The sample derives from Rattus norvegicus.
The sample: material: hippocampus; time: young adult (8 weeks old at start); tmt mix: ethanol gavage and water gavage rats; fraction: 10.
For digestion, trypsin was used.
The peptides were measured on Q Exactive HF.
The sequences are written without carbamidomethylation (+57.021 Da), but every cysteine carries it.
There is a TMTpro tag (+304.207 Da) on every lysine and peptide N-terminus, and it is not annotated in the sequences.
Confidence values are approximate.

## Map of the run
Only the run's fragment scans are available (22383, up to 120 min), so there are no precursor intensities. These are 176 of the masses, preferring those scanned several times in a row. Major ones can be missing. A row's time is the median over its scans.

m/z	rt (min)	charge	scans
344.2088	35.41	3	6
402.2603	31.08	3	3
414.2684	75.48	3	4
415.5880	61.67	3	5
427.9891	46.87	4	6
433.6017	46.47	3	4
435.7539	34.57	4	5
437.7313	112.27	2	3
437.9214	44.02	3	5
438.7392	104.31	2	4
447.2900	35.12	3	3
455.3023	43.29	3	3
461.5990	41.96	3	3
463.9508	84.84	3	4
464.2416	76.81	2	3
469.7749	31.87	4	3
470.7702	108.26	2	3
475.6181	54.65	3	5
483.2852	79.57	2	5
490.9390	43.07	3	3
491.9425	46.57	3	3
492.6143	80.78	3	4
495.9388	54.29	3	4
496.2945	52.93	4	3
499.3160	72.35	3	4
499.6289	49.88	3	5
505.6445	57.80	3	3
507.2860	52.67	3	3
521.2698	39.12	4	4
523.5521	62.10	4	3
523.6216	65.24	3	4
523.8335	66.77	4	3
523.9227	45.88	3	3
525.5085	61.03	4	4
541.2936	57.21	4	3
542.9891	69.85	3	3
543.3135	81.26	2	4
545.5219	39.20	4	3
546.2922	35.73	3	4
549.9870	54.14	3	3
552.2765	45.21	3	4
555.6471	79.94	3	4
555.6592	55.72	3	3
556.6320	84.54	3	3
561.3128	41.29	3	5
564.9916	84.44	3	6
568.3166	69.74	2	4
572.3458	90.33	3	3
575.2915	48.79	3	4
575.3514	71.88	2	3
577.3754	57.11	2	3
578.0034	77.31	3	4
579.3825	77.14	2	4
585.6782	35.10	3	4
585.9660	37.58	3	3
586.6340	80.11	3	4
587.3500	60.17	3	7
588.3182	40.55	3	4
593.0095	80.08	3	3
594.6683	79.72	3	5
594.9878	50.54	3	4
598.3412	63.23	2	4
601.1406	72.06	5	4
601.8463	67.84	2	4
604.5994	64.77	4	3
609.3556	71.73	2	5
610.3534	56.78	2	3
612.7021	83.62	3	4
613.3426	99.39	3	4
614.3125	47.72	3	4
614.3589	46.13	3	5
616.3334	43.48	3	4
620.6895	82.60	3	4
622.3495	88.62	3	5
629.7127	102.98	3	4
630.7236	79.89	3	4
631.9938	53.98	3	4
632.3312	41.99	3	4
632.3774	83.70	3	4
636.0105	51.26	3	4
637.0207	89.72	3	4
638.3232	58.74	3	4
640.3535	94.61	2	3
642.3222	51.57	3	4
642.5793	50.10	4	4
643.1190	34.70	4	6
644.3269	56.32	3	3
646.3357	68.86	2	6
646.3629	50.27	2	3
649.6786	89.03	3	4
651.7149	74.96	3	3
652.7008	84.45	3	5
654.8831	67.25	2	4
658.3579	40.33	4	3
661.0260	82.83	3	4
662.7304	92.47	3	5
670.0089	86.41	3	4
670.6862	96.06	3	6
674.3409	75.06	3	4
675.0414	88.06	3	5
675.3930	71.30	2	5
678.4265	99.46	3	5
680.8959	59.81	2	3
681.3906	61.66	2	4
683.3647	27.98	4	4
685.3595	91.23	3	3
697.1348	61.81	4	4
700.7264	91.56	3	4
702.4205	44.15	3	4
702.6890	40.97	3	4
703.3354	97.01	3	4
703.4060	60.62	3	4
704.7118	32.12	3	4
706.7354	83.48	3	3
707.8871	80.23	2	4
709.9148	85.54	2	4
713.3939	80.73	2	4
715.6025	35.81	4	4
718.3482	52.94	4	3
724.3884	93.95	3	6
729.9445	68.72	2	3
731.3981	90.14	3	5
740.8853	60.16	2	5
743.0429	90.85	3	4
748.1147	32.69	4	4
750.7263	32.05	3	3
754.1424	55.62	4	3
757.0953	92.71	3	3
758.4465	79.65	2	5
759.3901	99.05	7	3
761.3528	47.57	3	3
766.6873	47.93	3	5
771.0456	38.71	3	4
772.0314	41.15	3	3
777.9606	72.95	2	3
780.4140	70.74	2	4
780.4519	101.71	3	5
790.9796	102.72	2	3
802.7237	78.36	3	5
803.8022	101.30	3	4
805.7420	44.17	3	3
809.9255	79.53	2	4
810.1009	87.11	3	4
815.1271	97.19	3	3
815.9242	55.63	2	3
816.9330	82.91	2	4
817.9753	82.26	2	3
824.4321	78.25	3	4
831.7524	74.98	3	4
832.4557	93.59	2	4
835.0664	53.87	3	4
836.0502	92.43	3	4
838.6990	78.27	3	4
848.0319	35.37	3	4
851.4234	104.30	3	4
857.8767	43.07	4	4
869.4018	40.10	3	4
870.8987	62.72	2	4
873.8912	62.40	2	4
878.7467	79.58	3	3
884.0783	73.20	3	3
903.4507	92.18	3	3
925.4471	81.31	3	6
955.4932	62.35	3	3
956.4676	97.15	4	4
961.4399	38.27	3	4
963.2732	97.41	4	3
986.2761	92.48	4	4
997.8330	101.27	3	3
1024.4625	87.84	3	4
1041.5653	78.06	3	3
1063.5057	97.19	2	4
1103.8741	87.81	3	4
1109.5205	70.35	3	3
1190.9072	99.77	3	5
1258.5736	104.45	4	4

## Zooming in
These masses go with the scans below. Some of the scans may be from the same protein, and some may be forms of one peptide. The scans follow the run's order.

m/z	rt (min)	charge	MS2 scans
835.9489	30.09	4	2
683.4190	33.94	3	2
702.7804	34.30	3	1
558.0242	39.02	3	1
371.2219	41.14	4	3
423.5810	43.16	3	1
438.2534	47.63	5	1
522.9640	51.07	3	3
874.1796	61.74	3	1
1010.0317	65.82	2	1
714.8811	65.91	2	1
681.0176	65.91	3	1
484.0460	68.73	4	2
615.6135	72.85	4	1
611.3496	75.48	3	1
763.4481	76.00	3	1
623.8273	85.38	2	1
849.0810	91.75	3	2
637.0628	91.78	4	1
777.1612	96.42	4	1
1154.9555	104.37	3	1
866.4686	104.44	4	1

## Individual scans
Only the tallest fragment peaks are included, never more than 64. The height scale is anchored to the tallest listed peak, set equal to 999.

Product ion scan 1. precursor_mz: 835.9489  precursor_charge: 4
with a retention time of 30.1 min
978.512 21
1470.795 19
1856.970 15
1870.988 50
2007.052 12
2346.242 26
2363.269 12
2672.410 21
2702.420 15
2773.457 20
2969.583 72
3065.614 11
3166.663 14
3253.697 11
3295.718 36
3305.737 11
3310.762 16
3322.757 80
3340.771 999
Peptide matches: not identified

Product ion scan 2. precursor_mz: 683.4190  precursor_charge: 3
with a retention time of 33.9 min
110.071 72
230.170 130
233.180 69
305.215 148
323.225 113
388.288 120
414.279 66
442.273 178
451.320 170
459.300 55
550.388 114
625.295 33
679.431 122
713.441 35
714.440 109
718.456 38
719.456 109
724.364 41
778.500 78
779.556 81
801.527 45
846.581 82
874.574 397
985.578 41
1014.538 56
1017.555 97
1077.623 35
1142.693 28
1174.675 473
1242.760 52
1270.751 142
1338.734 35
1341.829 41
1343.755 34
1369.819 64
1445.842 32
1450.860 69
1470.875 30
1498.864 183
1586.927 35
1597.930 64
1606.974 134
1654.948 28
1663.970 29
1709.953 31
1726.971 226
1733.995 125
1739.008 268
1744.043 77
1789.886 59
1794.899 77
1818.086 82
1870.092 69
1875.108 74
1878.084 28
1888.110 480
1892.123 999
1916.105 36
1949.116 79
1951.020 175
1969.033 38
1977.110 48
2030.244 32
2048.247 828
Peptide matches:
1. HKPGGGQVEVK: 0.99
Annotated peaks: 451.320 -> y(1) +K; 550.388 -> y(2) +V; 679.431 -> y(3) +E; 778.500 -> y(4) +V; 1077.623 -> y(8); 1174.675 -> y(9) +P; 1606.974 -> y(10) +K; 442.273 -> b(1) +H; 874.574 -> b(2) +K; 1142.693 -> b(6); 1270.751 -> b(7) +Q; 1369.819 -> b(8) +V; 1498.864 -> b(9) +E; 1597.930 -> b(10) +V; 414.279 -> a(1); 846.581 -> a(2); 1242.760 -> a(7); 1341.829 -> a(8); 1470.875 -> a(9); 2048.247 -> parent; 110.071 -> imm(H); 305.215 -> tag ion

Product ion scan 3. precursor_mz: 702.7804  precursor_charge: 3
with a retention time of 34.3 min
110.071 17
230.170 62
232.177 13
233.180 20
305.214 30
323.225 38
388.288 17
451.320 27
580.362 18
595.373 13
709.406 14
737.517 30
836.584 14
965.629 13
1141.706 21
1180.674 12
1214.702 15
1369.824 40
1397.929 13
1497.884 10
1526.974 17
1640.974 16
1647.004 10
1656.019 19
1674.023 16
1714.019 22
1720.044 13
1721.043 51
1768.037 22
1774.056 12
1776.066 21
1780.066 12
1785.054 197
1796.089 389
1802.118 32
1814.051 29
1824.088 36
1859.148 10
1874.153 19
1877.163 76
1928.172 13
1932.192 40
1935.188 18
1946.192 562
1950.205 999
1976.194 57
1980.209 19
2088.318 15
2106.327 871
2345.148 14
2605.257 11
Peptide matches:
1. KVEKEEK: 0.90
Annotated peaks: 451.320 -> y(1) +K; 580.362 -> y(2) +E; 709.406 -> y(3) +E; 1141.706 -> y(4) +K; 1369.824 -> y(6) +VE; 737.517 -> b(1) +K; 836.584 -> b(2) +V; 965.629 -> b(3) +E; 1397.929 -> b(4) +K; 1526.974 -> b(5) +E; 1656.019 -> b(6) +E; 2106.327 -> parent; 305.214 -> tag ion

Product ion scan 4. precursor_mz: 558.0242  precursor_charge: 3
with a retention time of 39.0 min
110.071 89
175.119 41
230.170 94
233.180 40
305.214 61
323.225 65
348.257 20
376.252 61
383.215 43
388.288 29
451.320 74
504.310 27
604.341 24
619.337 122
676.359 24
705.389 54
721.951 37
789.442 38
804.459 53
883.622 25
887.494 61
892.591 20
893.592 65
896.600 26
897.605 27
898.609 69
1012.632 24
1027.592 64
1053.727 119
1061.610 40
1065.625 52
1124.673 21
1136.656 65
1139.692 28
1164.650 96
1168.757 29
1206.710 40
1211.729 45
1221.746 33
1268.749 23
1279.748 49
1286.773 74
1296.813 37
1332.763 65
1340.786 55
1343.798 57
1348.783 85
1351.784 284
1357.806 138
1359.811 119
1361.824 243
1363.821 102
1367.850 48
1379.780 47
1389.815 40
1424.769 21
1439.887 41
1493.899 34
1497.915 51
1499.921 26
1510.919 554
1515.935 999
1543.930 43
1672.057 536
Peptide matches:
1. AQDGLKK: 0.90
Annotated peaks: 451.320 -> y(1) +K; 883.622 -> y(2) +K; 1053.727 -> y(4) +GL; 1168.757 -> y(5) +D; 1296.813 -> y(6) +Q; 376.252 -> b(1) +A; 504.310 -> b(2) +Q; 619.337 -> b(3) +D; 676.359 -> b(4) +G; 789.442 -> b(5) +L; 1221.746 -> b(6) +K; 348.257 -> a(1); 1672.057 -> parent; 305.214 -> tag ion

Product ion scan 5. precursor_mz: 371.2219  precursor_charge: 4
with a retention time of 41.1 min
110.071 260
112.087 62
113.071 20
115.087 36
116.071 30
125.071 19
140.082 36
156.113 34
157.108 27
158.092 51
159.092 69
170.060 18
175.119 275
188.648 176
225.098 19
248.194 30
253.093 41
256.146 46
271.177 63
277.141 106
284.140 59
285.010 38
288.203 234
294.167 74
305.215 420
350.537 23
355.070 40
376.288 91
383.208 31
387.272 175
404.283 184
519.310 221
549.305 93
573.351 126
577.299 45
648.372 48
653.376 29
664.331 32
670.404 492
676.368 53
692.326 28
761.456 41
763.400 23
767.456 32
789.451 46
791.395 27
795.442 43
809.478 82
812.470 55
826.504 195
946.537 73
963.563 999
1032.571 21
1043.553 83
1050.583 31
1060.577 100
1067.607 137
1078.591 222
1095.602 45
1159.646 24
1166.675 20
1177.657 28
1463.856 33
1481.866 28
Peptide matches:
1. VDHRPWVLR: 0.99
Annotated peaks: 175.119 -> y(1) +R; 288.203 -> y(2) +L; 387.272 -> y(3) +V; 573.351 -> y(4) +W; 670.404 -> y(5) +P; 826.504 -> y(6) +R; 963.563 -> y(7) +H; 1078.591 -> y(8) +D; 404.283 -> b(1) +V; 519.310 -> b(2) +D; 812.470 -> b(4) +HR; 1095.602 -> b(6) +PW; 157.108 -> y(1)-18; 158.092 -> y(1)-17; 271.177 -> y(2)-17; 653.376 -> y(5)-17; 809.478 -> y(6)-17; 946.537 -> y(7)-17; 1060.577 -> y(8)-18; 795.442 -> b(4)-17; 376.288 -> a(1); 1067.607 -> a(6); 1481.866 -> parent; 225.098 -> int DH-28; 253.093 -> int DH; 256.146 -> int PW-28; 284.140 -> int PW; 294.167 -> int HR; 383.208 -> int PWV; 577.299 -> int HRPW; 110.071 -> imm(H); 112.087 -> imm(R-17); 159.092 -> imm(W); 305.215 -> tag ion

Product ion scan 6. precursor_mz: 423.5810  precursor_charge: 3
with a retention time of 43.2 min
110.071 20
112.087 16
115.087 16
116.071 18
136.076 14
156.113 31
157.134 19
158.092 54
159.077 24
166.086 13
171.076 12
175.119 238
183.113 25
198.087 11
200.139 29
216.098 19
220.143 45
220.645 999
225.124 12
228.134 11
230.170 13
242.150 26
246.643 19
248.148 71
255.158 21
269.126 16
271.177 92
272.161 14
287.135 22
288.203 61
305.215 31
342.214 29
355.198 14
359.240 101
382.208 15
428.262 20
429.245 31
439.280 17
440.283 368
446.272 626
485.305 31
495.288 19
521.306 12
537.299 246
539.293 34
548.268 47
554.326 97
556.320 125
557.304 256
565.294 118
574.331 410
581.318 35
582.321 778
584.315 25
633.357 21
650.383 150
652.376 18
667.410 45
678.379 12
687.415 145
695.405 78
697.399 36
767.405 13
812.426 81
Peptide matches:
1. YNLQSALR: 0.99
Annotated peaks: 175.119 -> y(1) +R; 288.203 -> y(2) +L; 359.240 -> y(3) +A; 446.272 -> y(4) +S; 574.331 -> y(5) +Q; 687.415 -> y(6) +L; 582.321 -> b(2) +YN; 695.405 -> b(3) +L; 158.092 -> y(1)-17; 271.177 -> y(2)-17; 342.214 -> y(3)-17; 428.262 -> y(4)-18; 429.245 -> y(4)-17; 556.320 -> y(5)-18; 557.304 -> y(5)-17; 565.294 -> b(2)-17; 678.379 -> b(3)-17; 440.283 -> a(1); 554.326 -> a(2); 667.410 -> a(3); 159.077 -> int SA; 198.087 -> int QS-18; 200.139 -> int NL-28; 216.098 -> int QS; 228.134 -> int NL; 242.150 -> int LQ; 269.126 -> int QSA-18; 272.161 -> int SAL; 287.135 -> int QSA; 112.087 -> imm(R-17); 136.076 -> imm(Y); 305.215 -> tag ion

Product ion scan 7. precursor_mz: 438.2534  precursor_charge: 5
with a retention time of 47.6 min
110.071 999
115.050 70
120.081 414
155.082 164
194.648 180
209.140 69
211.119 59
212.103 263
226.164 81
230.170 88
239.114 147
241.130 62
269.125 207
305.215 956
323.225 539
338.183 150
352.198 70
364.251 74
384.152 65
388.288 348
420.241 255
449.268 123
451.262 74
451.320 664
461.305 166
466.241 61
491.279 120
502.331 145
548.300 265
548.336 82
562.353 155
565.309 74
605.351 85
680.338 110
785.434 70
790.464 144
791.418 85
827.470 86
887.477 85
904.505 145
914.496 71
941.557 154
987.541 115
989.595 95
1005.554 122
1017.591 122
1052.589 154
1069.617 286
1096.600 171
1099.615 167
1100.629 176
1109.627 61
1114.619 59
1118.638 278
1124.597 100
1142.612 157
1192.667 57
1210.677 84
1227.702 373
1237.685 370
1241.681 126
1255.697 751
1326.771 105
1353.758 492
Peptide matches:
1. IGSLDNITHVPGGGNK: 0.90
Annotated peaks: 451.320 -> y(1) +K; 226.164 -> y(1)(2+); 1069.617 -> y(8); 562.353 -> b(3) +IGS; 790.464 -> b(5) +LD; 904.505 -> b(6) +N; 1017.591 -> b(7) +I; 1118.638 -> b(8) +T; 1255.697 -> b(9) +H; 548.336 -> y(2)-17; 1052.589 -> y(8)-17; 887.477 -> b(6)-17; 1100.629 -> b(8)-18; 1237.685 -> b(9)-18; 989.595 -> a(7); 1227.702 -> a(9); 212.103 -> int PGG; 269.125 -> int PGGG; 338.183 -> int THV; 352.198 -> int ITH; 466.241 -> int NITH; 110.071 -> imm(H); 305.215 -> tag ion

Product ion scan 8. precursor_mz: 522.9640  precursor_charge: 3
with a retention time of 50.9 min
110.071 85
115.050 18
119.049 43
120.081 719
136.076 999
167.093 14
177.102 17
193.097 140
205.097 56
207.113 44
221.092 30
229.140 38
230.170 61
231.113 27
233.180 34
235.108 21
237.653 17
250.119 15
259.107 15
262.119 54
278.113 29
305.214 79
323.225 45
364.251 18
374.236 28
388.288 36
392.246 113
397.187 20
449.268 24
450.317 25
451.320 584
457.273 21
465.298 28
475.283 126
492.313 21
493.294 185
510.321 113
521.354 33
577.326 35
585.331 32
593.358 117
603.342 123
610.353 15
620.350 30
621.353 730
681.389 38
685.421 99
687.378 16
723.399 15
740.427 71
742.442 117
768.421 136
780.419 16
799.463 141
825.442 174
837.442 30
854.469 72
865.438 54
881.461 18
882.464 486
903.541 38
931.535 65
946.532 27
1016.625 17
Peptide matches:
1. STQFGGYAK: 0.99
Annotated peaks: 451.320 -> y(1) +K; 685.421 -> y(3) +YA; 742.442 -> y(4) +G; 799.463 -> y(5) +G; 946.532 -> y(6) +F; 392.246 -> b(1) +S; 493.294 -> b(2) +T; 621.353 -> b(3) +Q; 768.421 -> b(4) +F; 825.442 -> b(5) +G; 882.464 -> b(6) +G; 475.283 -> b(2)-18; 603.342 -> b(3)-18; 865.438 -> b(6)-17; 364.251 -> a(1); 465.298 -> a(2); 593.358 -> a(3); 740.427 -> a(4); 854.469 -> a(6); 115.050 -> int GG; 177.102 -> int FG-28; 193.097 -> int GY-28; 205.097 -> int FG; 207.113 -> int YA-28; 221.092 -> int GY; 235.108 -> int YA; 262.119 -> int FGG; 278.113 -> int GGY; 120.081 -> imm(F); 136.076 -> imm(Y); 305.214 -> tag ion

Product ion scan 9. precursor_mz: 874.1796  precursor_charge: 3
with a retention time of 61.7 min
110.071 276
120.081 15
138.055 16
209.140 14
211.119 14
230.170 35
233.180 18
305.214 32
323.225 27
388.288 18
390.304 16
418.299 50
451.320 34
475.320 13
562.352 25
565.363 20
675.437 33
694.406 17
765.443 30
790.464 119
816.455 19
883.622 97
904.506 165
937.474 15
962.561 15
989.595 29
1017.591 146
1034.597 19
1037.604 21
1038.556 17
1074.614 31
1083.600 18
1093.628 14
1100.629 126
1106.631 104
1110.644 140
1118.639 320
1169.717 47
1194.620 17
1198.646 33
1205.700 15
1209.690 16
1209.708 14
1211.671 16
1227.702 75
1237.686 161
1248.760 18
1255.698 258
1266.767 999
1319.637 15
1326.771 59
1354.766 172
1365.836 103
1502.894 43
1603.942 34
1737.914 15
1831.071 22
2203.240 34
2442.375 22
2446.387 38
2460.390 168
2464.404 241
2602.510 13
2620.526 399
Against scan 7, the neutral mass is about 433.29 Da heavier. Recurring here: scan 7's b(3), b(5), b(6), b(7), b(8), b(9) and y(1). Shifted by that mass: that scan's y(8) to 1502.894 (y(9) here).
Peptide matches:
1. IGSLDNITHVPGGGN(+0.98)KK: 0.95
Annotated peaks: 451.320 -> y(1) +K; 883.622 -> y(2) +K; 1169.717 -> y(6); 1266.767 -> y(7) +P; 1365.836 -> y(8) +V; 1502.894 -> y(9) +H; 1603.942 -> y(10) +T; 1831.071 -> y(12) +NI; 2203.240 -> y(16); 418.299 -> b(1) +I; 475.320 -> b(2) +G; 562.352 -> b(3) +S; 675.437 -> b(4) +L; 790.464 -> b(5) +D; 904.506 -> b(6) +N; 1017.591 -> b(7) +I; 1118.639 -> b(8) +T; 1255.698 -> b(9) +H; 1354.766 -> b(10) +V; 1737.914 -> b(15); 1100.629 -> b(8)-18; 1237.686 -> b(9)-18; 390.304 -> a(1); 989.595 -> a(7); 1227.702 -> a(9); 1326.771 -> a(10); 2620.526 -> parent; 816.455 -> int PGGGN(+0.98)K; 110.071 -> imm(H); 305.214 -> tag ion

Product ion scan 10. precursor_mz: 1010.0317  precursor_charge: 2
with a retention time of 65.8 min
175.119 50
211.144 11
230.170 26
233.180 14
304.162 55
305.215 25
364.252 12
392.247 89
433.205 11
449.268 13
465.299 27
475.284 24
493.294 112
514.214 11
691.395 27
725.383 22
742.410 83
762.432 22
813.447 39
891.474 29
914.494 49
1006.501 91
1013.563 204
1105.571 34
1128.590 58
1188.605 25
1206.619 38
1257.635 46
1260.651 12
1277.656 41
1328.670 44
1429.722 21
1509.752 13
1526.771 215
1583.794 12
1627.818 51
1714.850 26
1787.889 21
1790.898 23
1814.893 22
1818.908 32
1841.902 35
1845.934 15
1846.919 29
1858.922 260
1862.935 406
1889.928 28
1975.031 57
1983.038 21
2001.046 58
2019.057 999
Peptide matches:
1. STPTAEDVTAPLVEER: 0.99
Annotated peaks: 175.119 -> y(1) +R; 304.162 -> y(2) +E; 433.205 -> y(3) +E; 742.410 -> y(6) +PLV; 813.447 -> y(7) +A; 914.494 -> y(8) +T; 1013.563 -> y(9) +V; 1128.590 -> y(10) +D; 1257.635 -> y(11) +E; 1328.670 -> y(12) +A; 1429.722 -> y(13) +T; 1526.771 -> y(14) +P; 1627.818 -> y(15) +T; 392.247 -> b(1) +S; 493.294 -> b(2) +T; 691.395 -> b(4) +PT; 762.432 -> b(5) +A; 891.474 -> b(6) +E; 1006.501 -> b(7) +D; 1105.571 -> b(8) +V; 1206.619 -> b(9) +T; 1277.656 -> b(10) +A; 725.383 -> y(6)-17; 1509.752 -> y(14)-17; 475.284 -> b(2)-18; 1188.605 -> b(9)-18; 364.252 -> a(1); 465.299 -> a(2); 2019.057 -> parent; 211.144 -> int PL; 514.214 -> int PTAED; 305.215 -> tag ion

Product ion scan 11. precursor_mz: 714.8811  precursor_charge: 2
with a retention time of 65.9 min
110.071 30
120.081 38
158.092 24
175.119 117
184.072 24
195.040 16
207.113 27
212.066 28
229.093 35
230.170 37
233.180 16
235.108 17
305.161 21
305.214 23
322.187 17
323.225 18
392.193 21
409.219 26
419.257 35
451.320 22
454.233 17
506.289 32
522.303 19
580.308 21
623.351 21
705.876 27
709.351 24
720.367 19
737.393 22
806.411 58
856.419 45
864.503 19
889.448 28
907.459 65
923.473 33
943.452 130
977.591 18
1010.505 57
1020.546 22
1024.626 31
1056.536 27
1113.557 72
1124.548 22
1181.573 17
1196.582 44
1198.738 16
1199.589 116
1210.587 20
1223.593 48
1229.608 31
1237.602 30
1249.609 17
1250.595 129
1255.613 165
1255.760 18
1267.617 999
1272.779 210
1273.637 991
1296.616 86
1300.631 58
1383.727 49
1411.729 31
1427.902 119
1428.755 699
Peptide matches:
1. NSWNTISFR: 0.90
Annotated peaks: 175.119 -> y(1) +R; 322.187 -> y(2) +F; 409.219 -> y(3) +S; 522.303 -> y(4) +I; 623.351 -> y(5) +T; 737.393 -> y(6) +N; 923.473 -> y(7) +W; 1010.505 -> y(8) +S; 419.257 -> b(1) +N; 506.289 -> b(2) +S; 806.411 -> b(4) +WN; 907.459 -> b(5) +T; 1020.546 -> b(6) +I; 158.092 -> y(1)-17; 305.161 -> y(2)-17; 392.193 -> y(3)-17; 720.367 -> y(6)-17; 889.448 -> b(5)-18; 705.876 -> parent-18(2+); 1428.755 -> parent; 120.081 -> imm(F); 305.214 -> tag ion

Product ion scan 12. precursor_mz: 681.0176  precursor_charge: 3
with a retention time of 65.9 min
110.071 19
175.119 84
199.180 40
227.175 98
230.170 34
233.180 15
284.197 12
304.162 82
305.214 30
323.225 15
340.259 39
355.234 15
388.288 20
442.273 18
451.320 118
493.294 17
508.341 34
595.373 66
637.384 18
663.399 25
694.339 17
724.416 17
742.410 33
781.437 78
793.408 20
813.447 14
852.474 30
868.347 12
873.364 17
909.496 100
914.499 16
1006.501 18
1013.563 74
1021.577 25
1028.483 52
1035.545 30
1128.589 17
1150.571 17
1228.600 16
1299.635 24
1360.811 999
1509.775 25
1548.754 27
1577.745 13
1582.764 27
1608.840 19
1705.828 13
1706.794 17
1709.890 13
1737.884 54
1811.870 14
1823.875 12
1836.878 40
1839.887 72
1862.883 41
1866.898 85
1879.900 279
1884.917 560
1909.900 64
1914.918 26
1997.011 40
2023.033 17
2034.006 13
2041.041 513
Peptide matches:
1. STPTAEDVTAPLVEER plus a sodium ion in place of a proton (+21.982 Da), site not determined: 0.40
Annotated peaks: 175.119 -> y(1) +R; 304.162 -> y(2) +E; 742.410 -> y(6); 813.447 -> y(7) +A; 914.499 -> y(8) +T; 1013.563 -> y(9) +V; 1150.571 -> y(10) +D(+21.98); 1548.754 -> y(14); 493.294 -> b(2) +ST; 1028.483 -> b(7); 1228.600 -> b(9) +VT; 1299.635 -> b(10) +A; 1509.775 -> b(12) +PL; 1608.840 -> b(13) +V; 1737.884 -> b(14) +E; 1709.890 -> a(14); 2041.041 -> parent; 305.214 -> tag ion

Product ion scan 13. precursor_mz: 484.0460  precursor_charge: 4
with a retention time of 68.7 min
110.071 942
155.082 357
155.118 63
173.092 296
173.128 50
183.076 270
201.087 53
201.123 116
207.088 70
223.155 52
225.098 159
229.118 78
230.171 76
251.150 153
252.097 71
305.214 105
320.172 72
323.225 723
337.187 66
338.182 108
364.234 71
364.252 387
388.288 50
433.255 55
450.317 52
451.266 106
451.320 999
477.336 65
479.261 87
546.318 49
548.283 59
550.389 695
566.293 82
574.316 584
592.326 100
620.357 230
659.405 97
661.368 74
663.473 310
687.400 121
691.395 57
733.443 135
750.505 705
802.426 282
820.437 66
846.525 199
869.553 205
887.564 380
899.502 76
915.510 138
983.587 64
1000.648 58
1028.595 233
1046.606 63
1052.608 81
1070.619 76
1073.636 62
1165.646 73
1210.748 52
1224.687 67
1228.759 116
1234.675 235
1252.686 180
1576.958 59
Peptide matches:
1. EASIDILHSIVK: 0.99
Annotated peaks: 451.320 -> y(1) +K; 550.389 -> y(2) +V; 663.473 -> y(3) +I; 750.505 -> y(4) +S; 887.564 -> y(5) +H; 1000.648 -> y(6) +L; 1228.759 -> y(8) +DI; 592.326 -> b(3) +EAS; 820.437 -> b(5) +ID; 1046.606 -> b(7) +IL; 869.553 -> y(5)-18; 1210.748 -> y(8)-18; 574.316 -> b(3)-18; 687.400 -> b(4)-18; 802.426 -> b(5)-18; 915.510 -> b(6)-18; 1028.595 -> b(7)-18; 1165.646 -> b(8)-18; 1252.686 -> b(9)-18; 173.128 -> int SI-28; 201.123 -> int SI; 207.088 -> int HS-18; 223.155 -> int LH-28; 225.098 -> int HS; 229.118 -> int ID; 251.150 -> int LH; 320.172 -> int LHS-18; 338.182 -> int LHS; 364.234 -> int ILH; 451.266 -> int ILHS; 479.261 -> int DILH; 110.071 -> imm(H); 305.214 -> tag ion

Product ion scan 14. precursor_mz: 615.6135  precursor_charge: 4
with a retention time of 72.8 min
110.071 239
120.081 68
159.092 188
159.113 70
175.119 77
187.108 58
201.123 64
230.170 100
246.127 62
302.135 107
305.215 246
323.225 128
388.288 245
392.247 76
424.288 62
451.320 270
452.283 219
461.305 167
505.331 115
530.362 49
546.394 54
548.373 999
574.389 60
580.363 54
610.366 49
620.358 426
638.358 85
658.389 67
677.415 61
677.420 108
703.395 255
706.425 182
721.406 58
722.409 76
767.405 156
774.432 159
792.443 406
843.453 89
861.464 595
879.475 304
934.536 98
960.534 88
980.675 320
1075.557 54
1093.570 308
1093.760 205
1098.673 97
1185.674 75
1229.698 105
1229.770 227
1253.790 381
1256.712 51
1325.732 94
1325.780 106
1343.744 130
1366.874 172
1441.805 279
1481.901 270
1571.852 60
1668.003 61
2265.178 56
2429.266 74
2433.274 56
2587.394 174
Peptide matches:
1. SLDTASVDLCIKPK: 0.99
Annotated peaks: 451.320 -> y(1) +K; 548.373 -> y(2) +P; 980.675 -> y(3) +K; 1093.760 -> y(4) +I; 1253.790 -> y(5) +C; 1366.874 -> y(6) +L; 1481.901 -> y(7) +D; 1668.003 -> y(9) +SV; 392.247 -> b(1) +S; 505.331 -> b(2) +L; 620.358 -> b(3) +D; 721.406 -> b(4) +T; 792.443 -> b(5) +A; 879.475 -> b(6) +S; 1093.570 -> b(8) +VD; 530.362 -> y(2)-18; 703.395 -> b(4)-18; 774.432 -> b(5)-18; 861.464 -> b(6)-18; 960.534 -> b(7)-18; 1075.557 -> b(8)-18; 159.113 -> int SV-28; 187.108 -> int SV; 302.135 -> int SVD; 546.394 -> int IK; 706.425 -> int CIK; 305.215 -> tag ion

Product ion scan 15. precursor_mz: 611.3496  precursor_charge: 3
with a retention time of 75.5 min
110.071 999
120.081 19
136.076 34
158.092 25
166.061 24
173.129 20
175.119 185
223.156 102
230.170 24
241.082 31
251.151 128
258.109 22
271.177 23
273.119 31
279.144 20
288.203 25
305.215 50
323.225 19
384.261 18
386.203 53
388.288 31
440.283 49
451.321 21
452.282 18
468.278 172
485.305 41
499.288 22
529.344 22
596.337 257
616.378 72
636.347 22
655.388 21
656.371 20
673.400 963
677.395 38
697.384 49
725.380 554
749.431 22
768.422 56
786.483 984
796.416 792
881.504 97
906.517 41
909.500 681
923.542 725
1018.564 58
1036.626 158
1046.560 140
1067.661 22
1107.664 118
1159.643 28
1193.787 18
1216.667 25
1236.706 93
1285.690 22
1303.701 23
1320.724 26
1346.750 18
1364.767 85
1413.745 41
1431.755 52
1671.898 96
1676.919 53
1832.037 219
Peptide matches:
1. YQEALHLGSQLLR: 0.99
Annotated peaks: 175.119 -> y(1) +R; 288.203 -> y(2) +L; 529.344 -> y(4) +QL; 616.378 -> y(5) +S; 673.400 -> y(6) +G; 786.483 -> y(7) +L; 923.542 -> y(8) +H; 1036.626 -> y(9) +L; 1107.664 -> y(10) +A; 1236.706 -> y(11) +E; 1364.767 -> y(12) +Q; 468.278 -> b(1) +Y; 596.337 -> b(2) +Q; 725.380 -> b(3) +E; 796.416 -> b(4) +A; 909.500 -> b(5) +L; 1046.560 -> b(6) +H; 1159.643 -> b(7) +L; 1216.667 -> b(8) +G; 1303.701 -> b(9) +S; 1431.755 -> b(10) +Q; 158.092 -> y(1)-17; 271.177 -> y(2)-17; 384.261 -> y(3)-17; 655.388 -> y(6)-18; 656.371 -> y(6)-17; 906.517 -> y(8)-17; 1346.750 -> y(12)-18; 1285.690 -> b(9)-18; 1413.745 -> b(10)-18; 440.283 -> a(1); 697.384 -> a(3); 768.422 -> a(4); 881.504 -> a(5); 1018.564 -> a(6); 1832.037 -> parent; 223.156 -> int LH-28; 251.151 -> int LH; 258.109 -> int QE; 273.119 -> int GSQ; 386.203 -> int LGSQ; 110.071 -> imm(H); 136.076 -> imm(Y); 305.215 -> tag ion

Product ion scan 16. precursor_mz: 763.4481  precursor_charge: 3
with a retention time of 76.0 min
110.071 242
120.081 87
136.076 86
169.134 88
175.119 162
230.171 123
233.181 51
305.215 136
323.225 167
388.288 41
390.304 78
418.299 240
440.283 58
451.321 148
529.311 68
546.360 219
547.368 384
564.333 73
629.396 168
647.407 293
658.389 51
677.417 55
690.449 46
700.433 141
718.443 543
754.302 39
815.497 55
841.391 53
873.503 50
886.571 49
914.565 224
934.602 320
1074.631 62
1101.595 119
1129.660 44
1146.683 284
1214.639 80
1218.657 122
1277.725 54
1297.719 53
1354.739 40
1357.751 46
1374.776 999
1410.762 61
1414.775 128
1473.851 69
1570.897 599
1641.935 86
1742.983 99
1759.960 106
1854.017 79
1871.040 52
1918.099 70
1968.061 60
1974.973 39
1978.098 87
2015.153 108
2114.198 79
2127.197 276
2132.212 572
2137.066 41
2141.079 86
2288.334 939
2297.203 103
Peptide matches:
1. LQTAPVPMPDLKN(+0.98)VR: 0.80
Annotated peaks: 175.119 -> y(1) +R; 934.602 -> y(5); 1146.683 -> y(7) +PD; 1277.725 -> y(8) +M; 1374.776 -> y(9) +P; 1473.851 -> y(10) +V; 1570.897 -> y(11) +P; 1641.935 -> y(12) +A; 1742.983 -> y(13) +T; 1871.040 -> y(14) +Q; 418.299 -> b(1) +L; 546.360 -> b(2) +Q; 647.407 -> b(3) +T; 718.443 -> b(4) +A; 815.497 -> b(5) +P; 914.565 -> b(6) +V; 1354.739 -> b(10); 2015.153 -> b(13) +LKN(+0.98); 1129.660 -> y(7)-17; 1357.751 -> y(9)-17; 1854.017 -> y(14)-17; 629.396 -> b(3)-18; 700.433 -> b(4)-18; 390.304 -> a(1); 690.449 -> a(4); 886.571 -> a(6); 2288.334 -> parent; 873.503 -> int PDLKN(+0.98); 305.215 -> tag ion

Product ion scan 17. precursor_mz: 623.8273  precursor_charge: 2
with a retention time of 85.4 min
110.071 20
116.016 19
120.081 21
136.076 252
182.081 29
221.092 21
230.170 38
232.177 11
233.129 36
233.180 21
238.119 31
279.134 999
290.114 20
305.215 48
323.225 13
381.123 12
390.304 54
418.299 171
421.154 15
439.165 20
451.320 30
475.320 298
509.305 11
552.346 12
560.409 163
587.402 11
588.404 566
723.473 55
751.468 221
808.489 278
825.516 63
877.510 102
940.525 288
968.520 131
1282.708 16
Peptide matches:
1. LGIYGCPY: 0.99
Annotated peaks: 182.081 -> y(1) +Y; 279.134 -> y(2) +P; 439.165 -> y(3) +C; 418.299 -> b(1) +L; 475.320 -> b(2) +G; 588.404 -> b(3) +I; 751.468 -> b(4) +Y; 808.489 -> b(5) +G; 968.520 -> b(6) +C; 421.154 -> y(3)-18; 390.304 -> a(1); 560.409 -> a(3); 723.473 -> a(4); 940.525 -> a(6); 221.092 -> int YG; 381.123 -> int YGC; 136.076 -> imm(Y); 305.215 -> tag ion

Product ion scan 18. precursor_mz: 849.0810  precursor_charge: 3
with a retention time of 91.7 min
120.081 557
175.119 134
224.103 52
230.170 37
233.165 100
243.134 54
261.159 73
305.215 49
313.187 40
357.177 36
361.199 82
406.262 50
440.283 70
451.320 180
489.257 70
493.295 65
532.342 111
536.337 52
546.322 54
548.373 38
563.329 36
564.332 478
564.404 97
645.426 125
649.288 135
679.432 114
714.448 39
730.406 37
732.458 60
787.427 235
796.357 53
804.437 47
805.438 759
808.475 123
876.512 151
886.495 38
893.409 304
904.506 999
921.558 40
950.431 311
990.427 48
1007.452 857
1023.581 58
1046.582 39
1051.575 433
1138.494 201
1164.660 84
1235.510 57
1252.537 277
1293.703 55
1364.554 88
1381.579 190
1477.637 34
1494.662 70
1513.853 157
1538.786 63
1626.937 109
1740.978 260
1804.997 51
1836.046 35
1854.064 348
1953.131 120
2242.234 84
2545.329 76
Peptide matches:
1. TSAPSGVFLENMGGPFCQWR: 0.99
Annotated peaks: 175.119 -> y(1) +R; 361.199 -> y(2) +W; 489.257 -> y(3) +Q; 649.288 -> y(4) +C; 796.357 -> y(5) +F; 893.409 -> y(6) +P; 950.431 -> y(7) +G; 1007.452 -> y(8) +G; 1138.494 -> y(9) +M; 1252.537 -> y(10) +N; 1381.579 -> y(11) +E; 1494.662 -> y(12) +L; 406.262 -> b(1) +T; 493.295 -> b(2) +S; 564.332 -> b(3) +A; 805.438 -> b(6) +PSG; 904.506 -> b(7) +V; 1051.575 -> b(8) +F; 1164.660 -> b(9) +L; 1293.703 -> b(10) +E; 1538.786 -> b(12) +NM; 990.427 -> y(8)-17; 1235.510 -> y(10)-17; 1364.554 -> y(11)-17; 1477.637 -> y(12)-17; 546.322 -> b(3)-18; 730.406 -> b(5)-18; 787.427 -> b(6)-18; 886.495 -> b(7)-18; 536.337 -> a(3); 876.512 -> a(7); 1023.581 -> a(8); 233.165 -> int FL-28; 243.134 -> int LE; 261.159 -> int FL; 357.177 -> int LEN; 120.081 -> imm(F); 305.215 -> tag ion

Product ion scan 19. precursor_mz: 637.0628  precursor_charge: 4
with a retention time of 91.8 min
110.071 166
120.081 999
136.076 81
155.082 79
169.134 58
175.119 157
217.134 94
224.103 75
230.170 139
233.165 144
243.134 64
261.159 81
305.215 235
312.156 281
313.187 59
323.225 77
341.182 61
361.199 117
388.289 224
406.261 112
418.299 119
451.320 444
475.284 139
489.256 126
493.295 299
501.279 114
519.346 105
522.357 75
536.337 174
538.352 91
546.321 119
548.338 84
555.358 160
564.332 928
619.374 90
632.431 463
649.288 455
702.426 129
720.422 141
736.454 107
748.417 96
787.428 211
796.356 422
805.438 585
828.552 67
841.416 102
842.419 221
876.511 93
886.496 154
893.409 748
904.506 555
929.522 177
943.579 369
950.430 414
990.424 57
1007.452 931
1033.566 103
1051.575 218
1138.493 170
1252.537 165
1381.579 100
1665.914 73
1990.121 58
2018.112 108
Same neutral mass as scan 18, in a different charge state and at about the same time. Recurring here: scan 18's y(4), y(5), y(6), y(7), y(8), y(9), y(10) and y(11).
Peptide matches:
1. TSAPSGVFLENMGGPFCQWR: 0.99
Annotated peaks: 175.119 -> y(1) +R; 361.199 -> y(2) +W; 489.256 -> y(3) +Q; 649.288 -> y(4) +C; 796.356 -> y(5) +F; 893.409 -> y(6) +P; 950.430 -> y(7) +G; 1007.452 -> y(8) +G; 1138.493 -> y(9) +M; 1252.537 -> y(10) +N; 1381.579 -> y(11) +E; 406.261 -> b(1) +T; 493.295 -> b(2) +S; 564.332 -> b(3) +A; 748.417 -> b(5) +PS; 805.438 -> b(6) +G; 904.506 -> b(7) +V; 1051.575 -> b(8) +F; 990.424 -> y(8)-17; 475.284 -> b(2)-18; 546.321 -> b(3)-18; 787.428 -> b(6)-18; 886.496 -> b(7)-18; 1033.566 -> b(8)-18; 536.337 -> a(3); 720.422 -> a(5); 876.511 -> a(7); 155.082 -> int GP; 233.165 -> int FL-28; 243.134 -> int LE; 261.159 -> int FL; 341.182 -> int PSGV; 120.081 -> imm(F); 305.215 -> tag ion

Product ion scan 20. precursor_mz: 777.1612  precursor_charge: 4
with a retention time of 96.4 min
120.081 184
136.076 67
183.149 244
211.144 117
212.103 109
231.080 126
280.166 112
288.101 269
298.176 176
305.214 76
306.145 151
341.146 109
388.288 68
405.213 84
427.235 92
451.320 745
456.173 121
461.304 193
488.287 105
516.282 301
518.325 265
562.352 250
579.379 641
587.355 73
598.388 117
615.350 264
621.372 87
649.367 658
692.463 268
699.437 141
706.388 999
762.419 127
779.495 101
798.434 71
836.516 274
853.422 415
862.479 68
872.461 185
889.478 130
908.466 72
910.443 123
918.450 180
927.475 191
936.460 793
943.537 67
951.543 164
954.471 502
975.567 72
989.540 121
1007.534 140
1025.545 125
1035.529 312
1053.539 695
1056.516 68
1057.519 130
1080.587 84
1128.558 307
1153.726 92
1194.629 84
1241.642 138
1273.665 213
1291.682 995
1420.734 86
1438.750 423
Peptide matches:
1. GVGMGM(+15.99)TVPISFAVFPNEDGSLQK: 0.99
Annotated peaks: 451.320 -> y(1) +K; 579.379 -> y(2) +Q; 692.463 -> y(3) +L; 779.495 -> y(4) +S; 836.516 -> y(5) +G; 951.543 -> y(6) +D; 1080.587 -> y(7) +E; 1194.629 -> y(8) +N; 1291.682 -> y(9) +P; 1438.750 -> y(10) +F; 461.304 -> b(2) +GV; 518.325 -> b(3) +G; 649.367 -> b(4) +M; 706.388 -> b(5) +G; 853.422 -> b(6) +M(+15.99); 954.471 -> b(7) +T; 1053.539 -> b(8) +V; 562.352 -> y(2)-17; 1273.665 -> y(9)-18; 1420.734 -> y(10)-18; 936.460 -> b(7)-18; 989.540 -> b(8)-64; 1035.529 -> b(8)-18; 621.372 -> a(4); 1025.545 -> a(8); 183.149 -> int PI-28; 211.144 -> int PI; 212.103 -> int PN; 280.166 -> int TVP-18; 298.176 -> int TVP; 306.145 -> int SFA; 341.146 -> int PNE; 405.213 -> int SFAV; 456.173 -> int PNED; 516.282 -> int PISFA; 615.350 -> int PISFAV; 120.081 -> imm(F); 305.214 -> tag ion

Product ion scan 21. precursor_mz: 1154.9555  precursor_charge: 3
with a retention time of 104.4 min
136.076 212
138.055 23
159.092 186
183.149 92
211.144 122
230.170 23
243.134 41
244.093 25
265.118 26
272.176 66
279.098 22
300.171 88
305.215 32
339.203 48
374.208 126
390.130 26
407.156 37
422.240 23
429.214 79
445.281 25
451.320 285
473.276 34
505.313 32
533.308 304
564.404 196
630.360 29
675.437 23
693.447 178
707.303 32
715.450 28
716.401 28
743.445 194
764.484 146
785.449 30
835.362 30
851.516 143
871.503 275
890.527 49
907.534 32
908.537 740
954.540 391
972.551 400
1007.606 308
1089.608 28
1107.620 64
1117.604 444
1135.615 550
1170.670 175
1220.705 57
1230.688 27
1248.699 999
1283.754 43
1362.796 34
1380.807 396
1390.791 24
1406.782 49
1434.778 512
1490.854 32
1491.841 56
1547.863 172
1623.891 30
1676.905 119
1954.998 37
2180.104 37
Peptide matches:
1. PMPLQTYIWLEYDQPLYVGSAELK: 0.99
Annotated peaks: 451.320 -> y(1) +K; 564.404 -> y(2) +L; 693.447 -> y(3) +E; 764.484 -> y(4) +A; 851.516 -> y(5) +S; 908.537 -> y(6) +G; 1007.606 -> y(7) +V; 1170.670 -> y(8) +Y; 1283.754 -> y(9) +L; 1380.807 -> y(10) +P; 1623.891 -> y(12) +DQ; 533.308 -> b(2) +PM; 630.360 -> b(3) +P; 743.445 -> b(4) +L; 871.503 -> b(5) +Q; 972.551 -> b(6) +T; 1135.615 -> b(7) +Y; 1248.699 -> b(8) +I; 1434.778 -> b(9) +W; 1547.863 -> b(10) +L; 1676.905 -> b(11) +E; 1954.998 -> b(13) +YD; 2180.104 -> b(15) +QP; 675.437 -> y(3)-18; 890.527 -> y(6)-18; 1362.796 -> y(10)-18; 1490.854 -> y(11)-18; 1491.841 -> y(11)-17; 954.540 -> b(6)-18; 1117.604 -> b(7)-18; 1230.688 -> b(8)-18; 505.313 -> a(2); 715.450 -> a(4); 1107.620 -> a(7); 1220.705 -> a(8); 1406.782 -> a(9); 183.149 -> int PL-28; 211.144 -> int PL; 243.134 -> int LE; 244.093 -> int DQ; 265.118 -> int TY; 272.176 -> int IW-28; 279.098 -> int YD; 300.171 -> int IW; 339.203 -> int PLQ; 374.208 -> int PLY; 407.156 -> int YDQ; 429.214 -> int WLE; 473.276 -> int PLYV; 716.401 -> int PLQTYI; 136.076 -> imm(Y); 159.092 -> imm(W); 305.215 -> tag ion

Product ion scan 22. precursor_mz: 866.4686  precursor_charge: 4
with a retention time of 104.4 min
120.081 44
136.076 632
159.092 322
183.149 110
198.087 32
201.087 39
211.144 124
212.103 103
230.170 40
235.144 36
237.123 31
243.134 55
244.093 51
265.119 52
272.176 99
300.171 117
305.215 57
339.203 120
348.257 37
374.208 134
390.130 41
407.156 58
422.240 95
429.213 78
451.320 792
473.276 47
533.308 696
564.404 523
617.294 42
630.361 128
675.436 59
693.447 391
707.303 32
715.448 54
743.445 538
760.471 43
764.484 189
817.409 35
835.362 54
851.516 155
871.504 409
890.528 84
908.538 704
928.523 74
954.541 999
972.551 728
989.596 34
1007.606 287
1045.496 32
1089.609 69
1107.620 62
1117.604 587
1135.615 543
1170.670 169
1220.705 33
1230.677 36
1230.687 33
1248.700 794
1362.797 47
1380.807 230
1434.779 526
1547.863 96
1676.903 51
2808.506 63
Same neutral mass as scan 21, in a different charge state and at about the same time. Recurring here: that scan's y(2), y(3), y(4), y(5), y(6), y(7), y(8) and y(10).
Peptide matches:
1. PMPLQTYIWLEYDQPLYVGSAELK: 0.99
Annotated peaks: 451.320 -> y(1) +K; 564.404 -> y(2) +L; 693.447 -> y(3) +E; 764.484 -> y(4) +A; 851.516 -> y(5) +S; 908.538 -> y(6) +G; 1007.606 -> y(7) +V; 1170.670 -> y(8) +Y; 1380.807 -> y(10) +PL; 533.308 -> b(2) +PM; 630.361 -> b(3) +P; 743.445 -> b(4) +L; 871.504 -> b(5) +Q; 972.551 -> b(6) +T; 1135.615 -> b(7) +Y; 1248.700 -> b(8) +I; 1434.779 -> b(9) +W; 1547.863 -> b(10) +L; 1676.903 -> b(11) +E; 675.436 -> y(3)-18; 890.528 -> y(6)-18; 989.596 -> y(7)-18; 1362.797 -> y(10)-18; 954.541 -> b(6)-18; 1117.604 -> b(7)-18; 1230.687 -> b(8)-18; 715.448 -> a(4); 1107.620 -> a(7); 1220.705 -> a(8); 183.149 -> int PL-28; 201.087 -> int AE; 211.144 -> int PL; 237.123 -> int TY-28; 243.134 -> int LE; 244.093 -> int DQ; 265.119 -> int TY; 272.176 -> int IW-28; 300.171 -> int IW; 339.203 -> int PLQ; 374.208 -> int PLY; 407.156 -> int YDQ; 429.213 -> int WLE; 473.276 -> int PLYV; 136.076 -> imm(Y); 159.092 -> imm(W); 305.215 -> tag ion

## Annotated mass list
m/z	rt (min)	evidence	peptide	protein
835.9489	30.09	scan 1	unknown	-
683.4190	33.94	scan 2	HKPGGGQVEVK	Mapt
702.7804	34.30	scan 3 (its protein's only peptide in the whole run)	KVEKEEK	Sltm (rests on one peptide)
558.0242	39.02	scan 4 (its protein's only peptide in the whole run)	AQDGLKK	Gucy1a2 (or a close relative) (rests on one peptide)
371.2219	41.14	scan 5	VDHRPWVLR	Cntnap1
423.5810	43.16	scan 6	YNLQSALR	Cntnap1
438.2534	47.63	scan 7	IGSLDNITHVPGGGNK	Mapt
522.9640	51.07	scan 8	STQFGGYAK	Hebp1
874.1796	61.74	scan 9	IGSLDNITHVPGGGN(+0.98)KK	Mapt
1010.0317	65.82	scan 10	STPTAEDVTAPLVEER	Mapt
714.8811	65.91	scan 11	NSWNTISFR	Cntnap1
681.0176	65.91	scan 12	STPTAEDVTAPLVEER + a sodium ion in place of a proton (+21.982 Da) (site open) (only a guess)	Mapt, if the peptide is right
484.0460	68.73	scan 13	EASIDILHSIVK	Psmd11
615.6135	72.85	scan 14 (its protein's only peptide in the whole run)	SLDTASVDLCIKPK	Tmlhe (rests on one peptide)
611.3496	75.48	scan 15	YQEALHLGSQLLR	Psmd11
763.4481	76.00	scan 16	LQTAPVPMPDLKN(+0.98)VR (uncertain)	Mapt, if the peptide is right
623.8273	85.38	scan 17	LGIYGCPY	Cntnap1
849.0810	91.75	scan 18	TSAPSGVFLENMGGPFCQWR	Cntnap1
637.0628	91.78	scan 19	TSAPSGVFLENMGGPFCQWR	Cntnap1
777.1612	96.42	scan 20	GVGMGM(+15.99)TVPISFAVFPNEDGSLQK	Hebp1
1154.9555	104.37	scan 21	PMPLQTYIWLEYDQPLYVGSAELK	Cntnap1
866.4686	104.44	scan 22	PMPLQTYIWLEYDQPLYVGSAELK	Cntnap1

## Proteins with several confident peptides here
- Scans 2, 7, 9 and 10: 4 peptides of Microtubule-associated protein tau (Mapt, P19332). These scans cover residues 57-72, 641-651 and 665-681 of its 752 residues. Scans 12 and 16 may belong here too.
- Scans 5, 6, 11, 17, 18, 19, 21 and 22: 6 peptides of Contactin-associated protein 1 (Cntnap1, P97846). These scans cover residues 164-171, 784-792, 816-835, 892-924 and 1012-1019 of its 1381 residues.
- Scans 8 and 20: 2 peptides of Heme-binding protein 1 (Hebp1, A0A9K3Y6Z3). These scans cover residues 73-96 and 132-140 of its 190 residues.
- Scans 13 and 15: 2 peptides of 26S proteasome non-ATPase regulatory subunit 11 (Psmd11, F1LMZ8). These scans cover residues 21-32 and 143-155 of its 422 residues.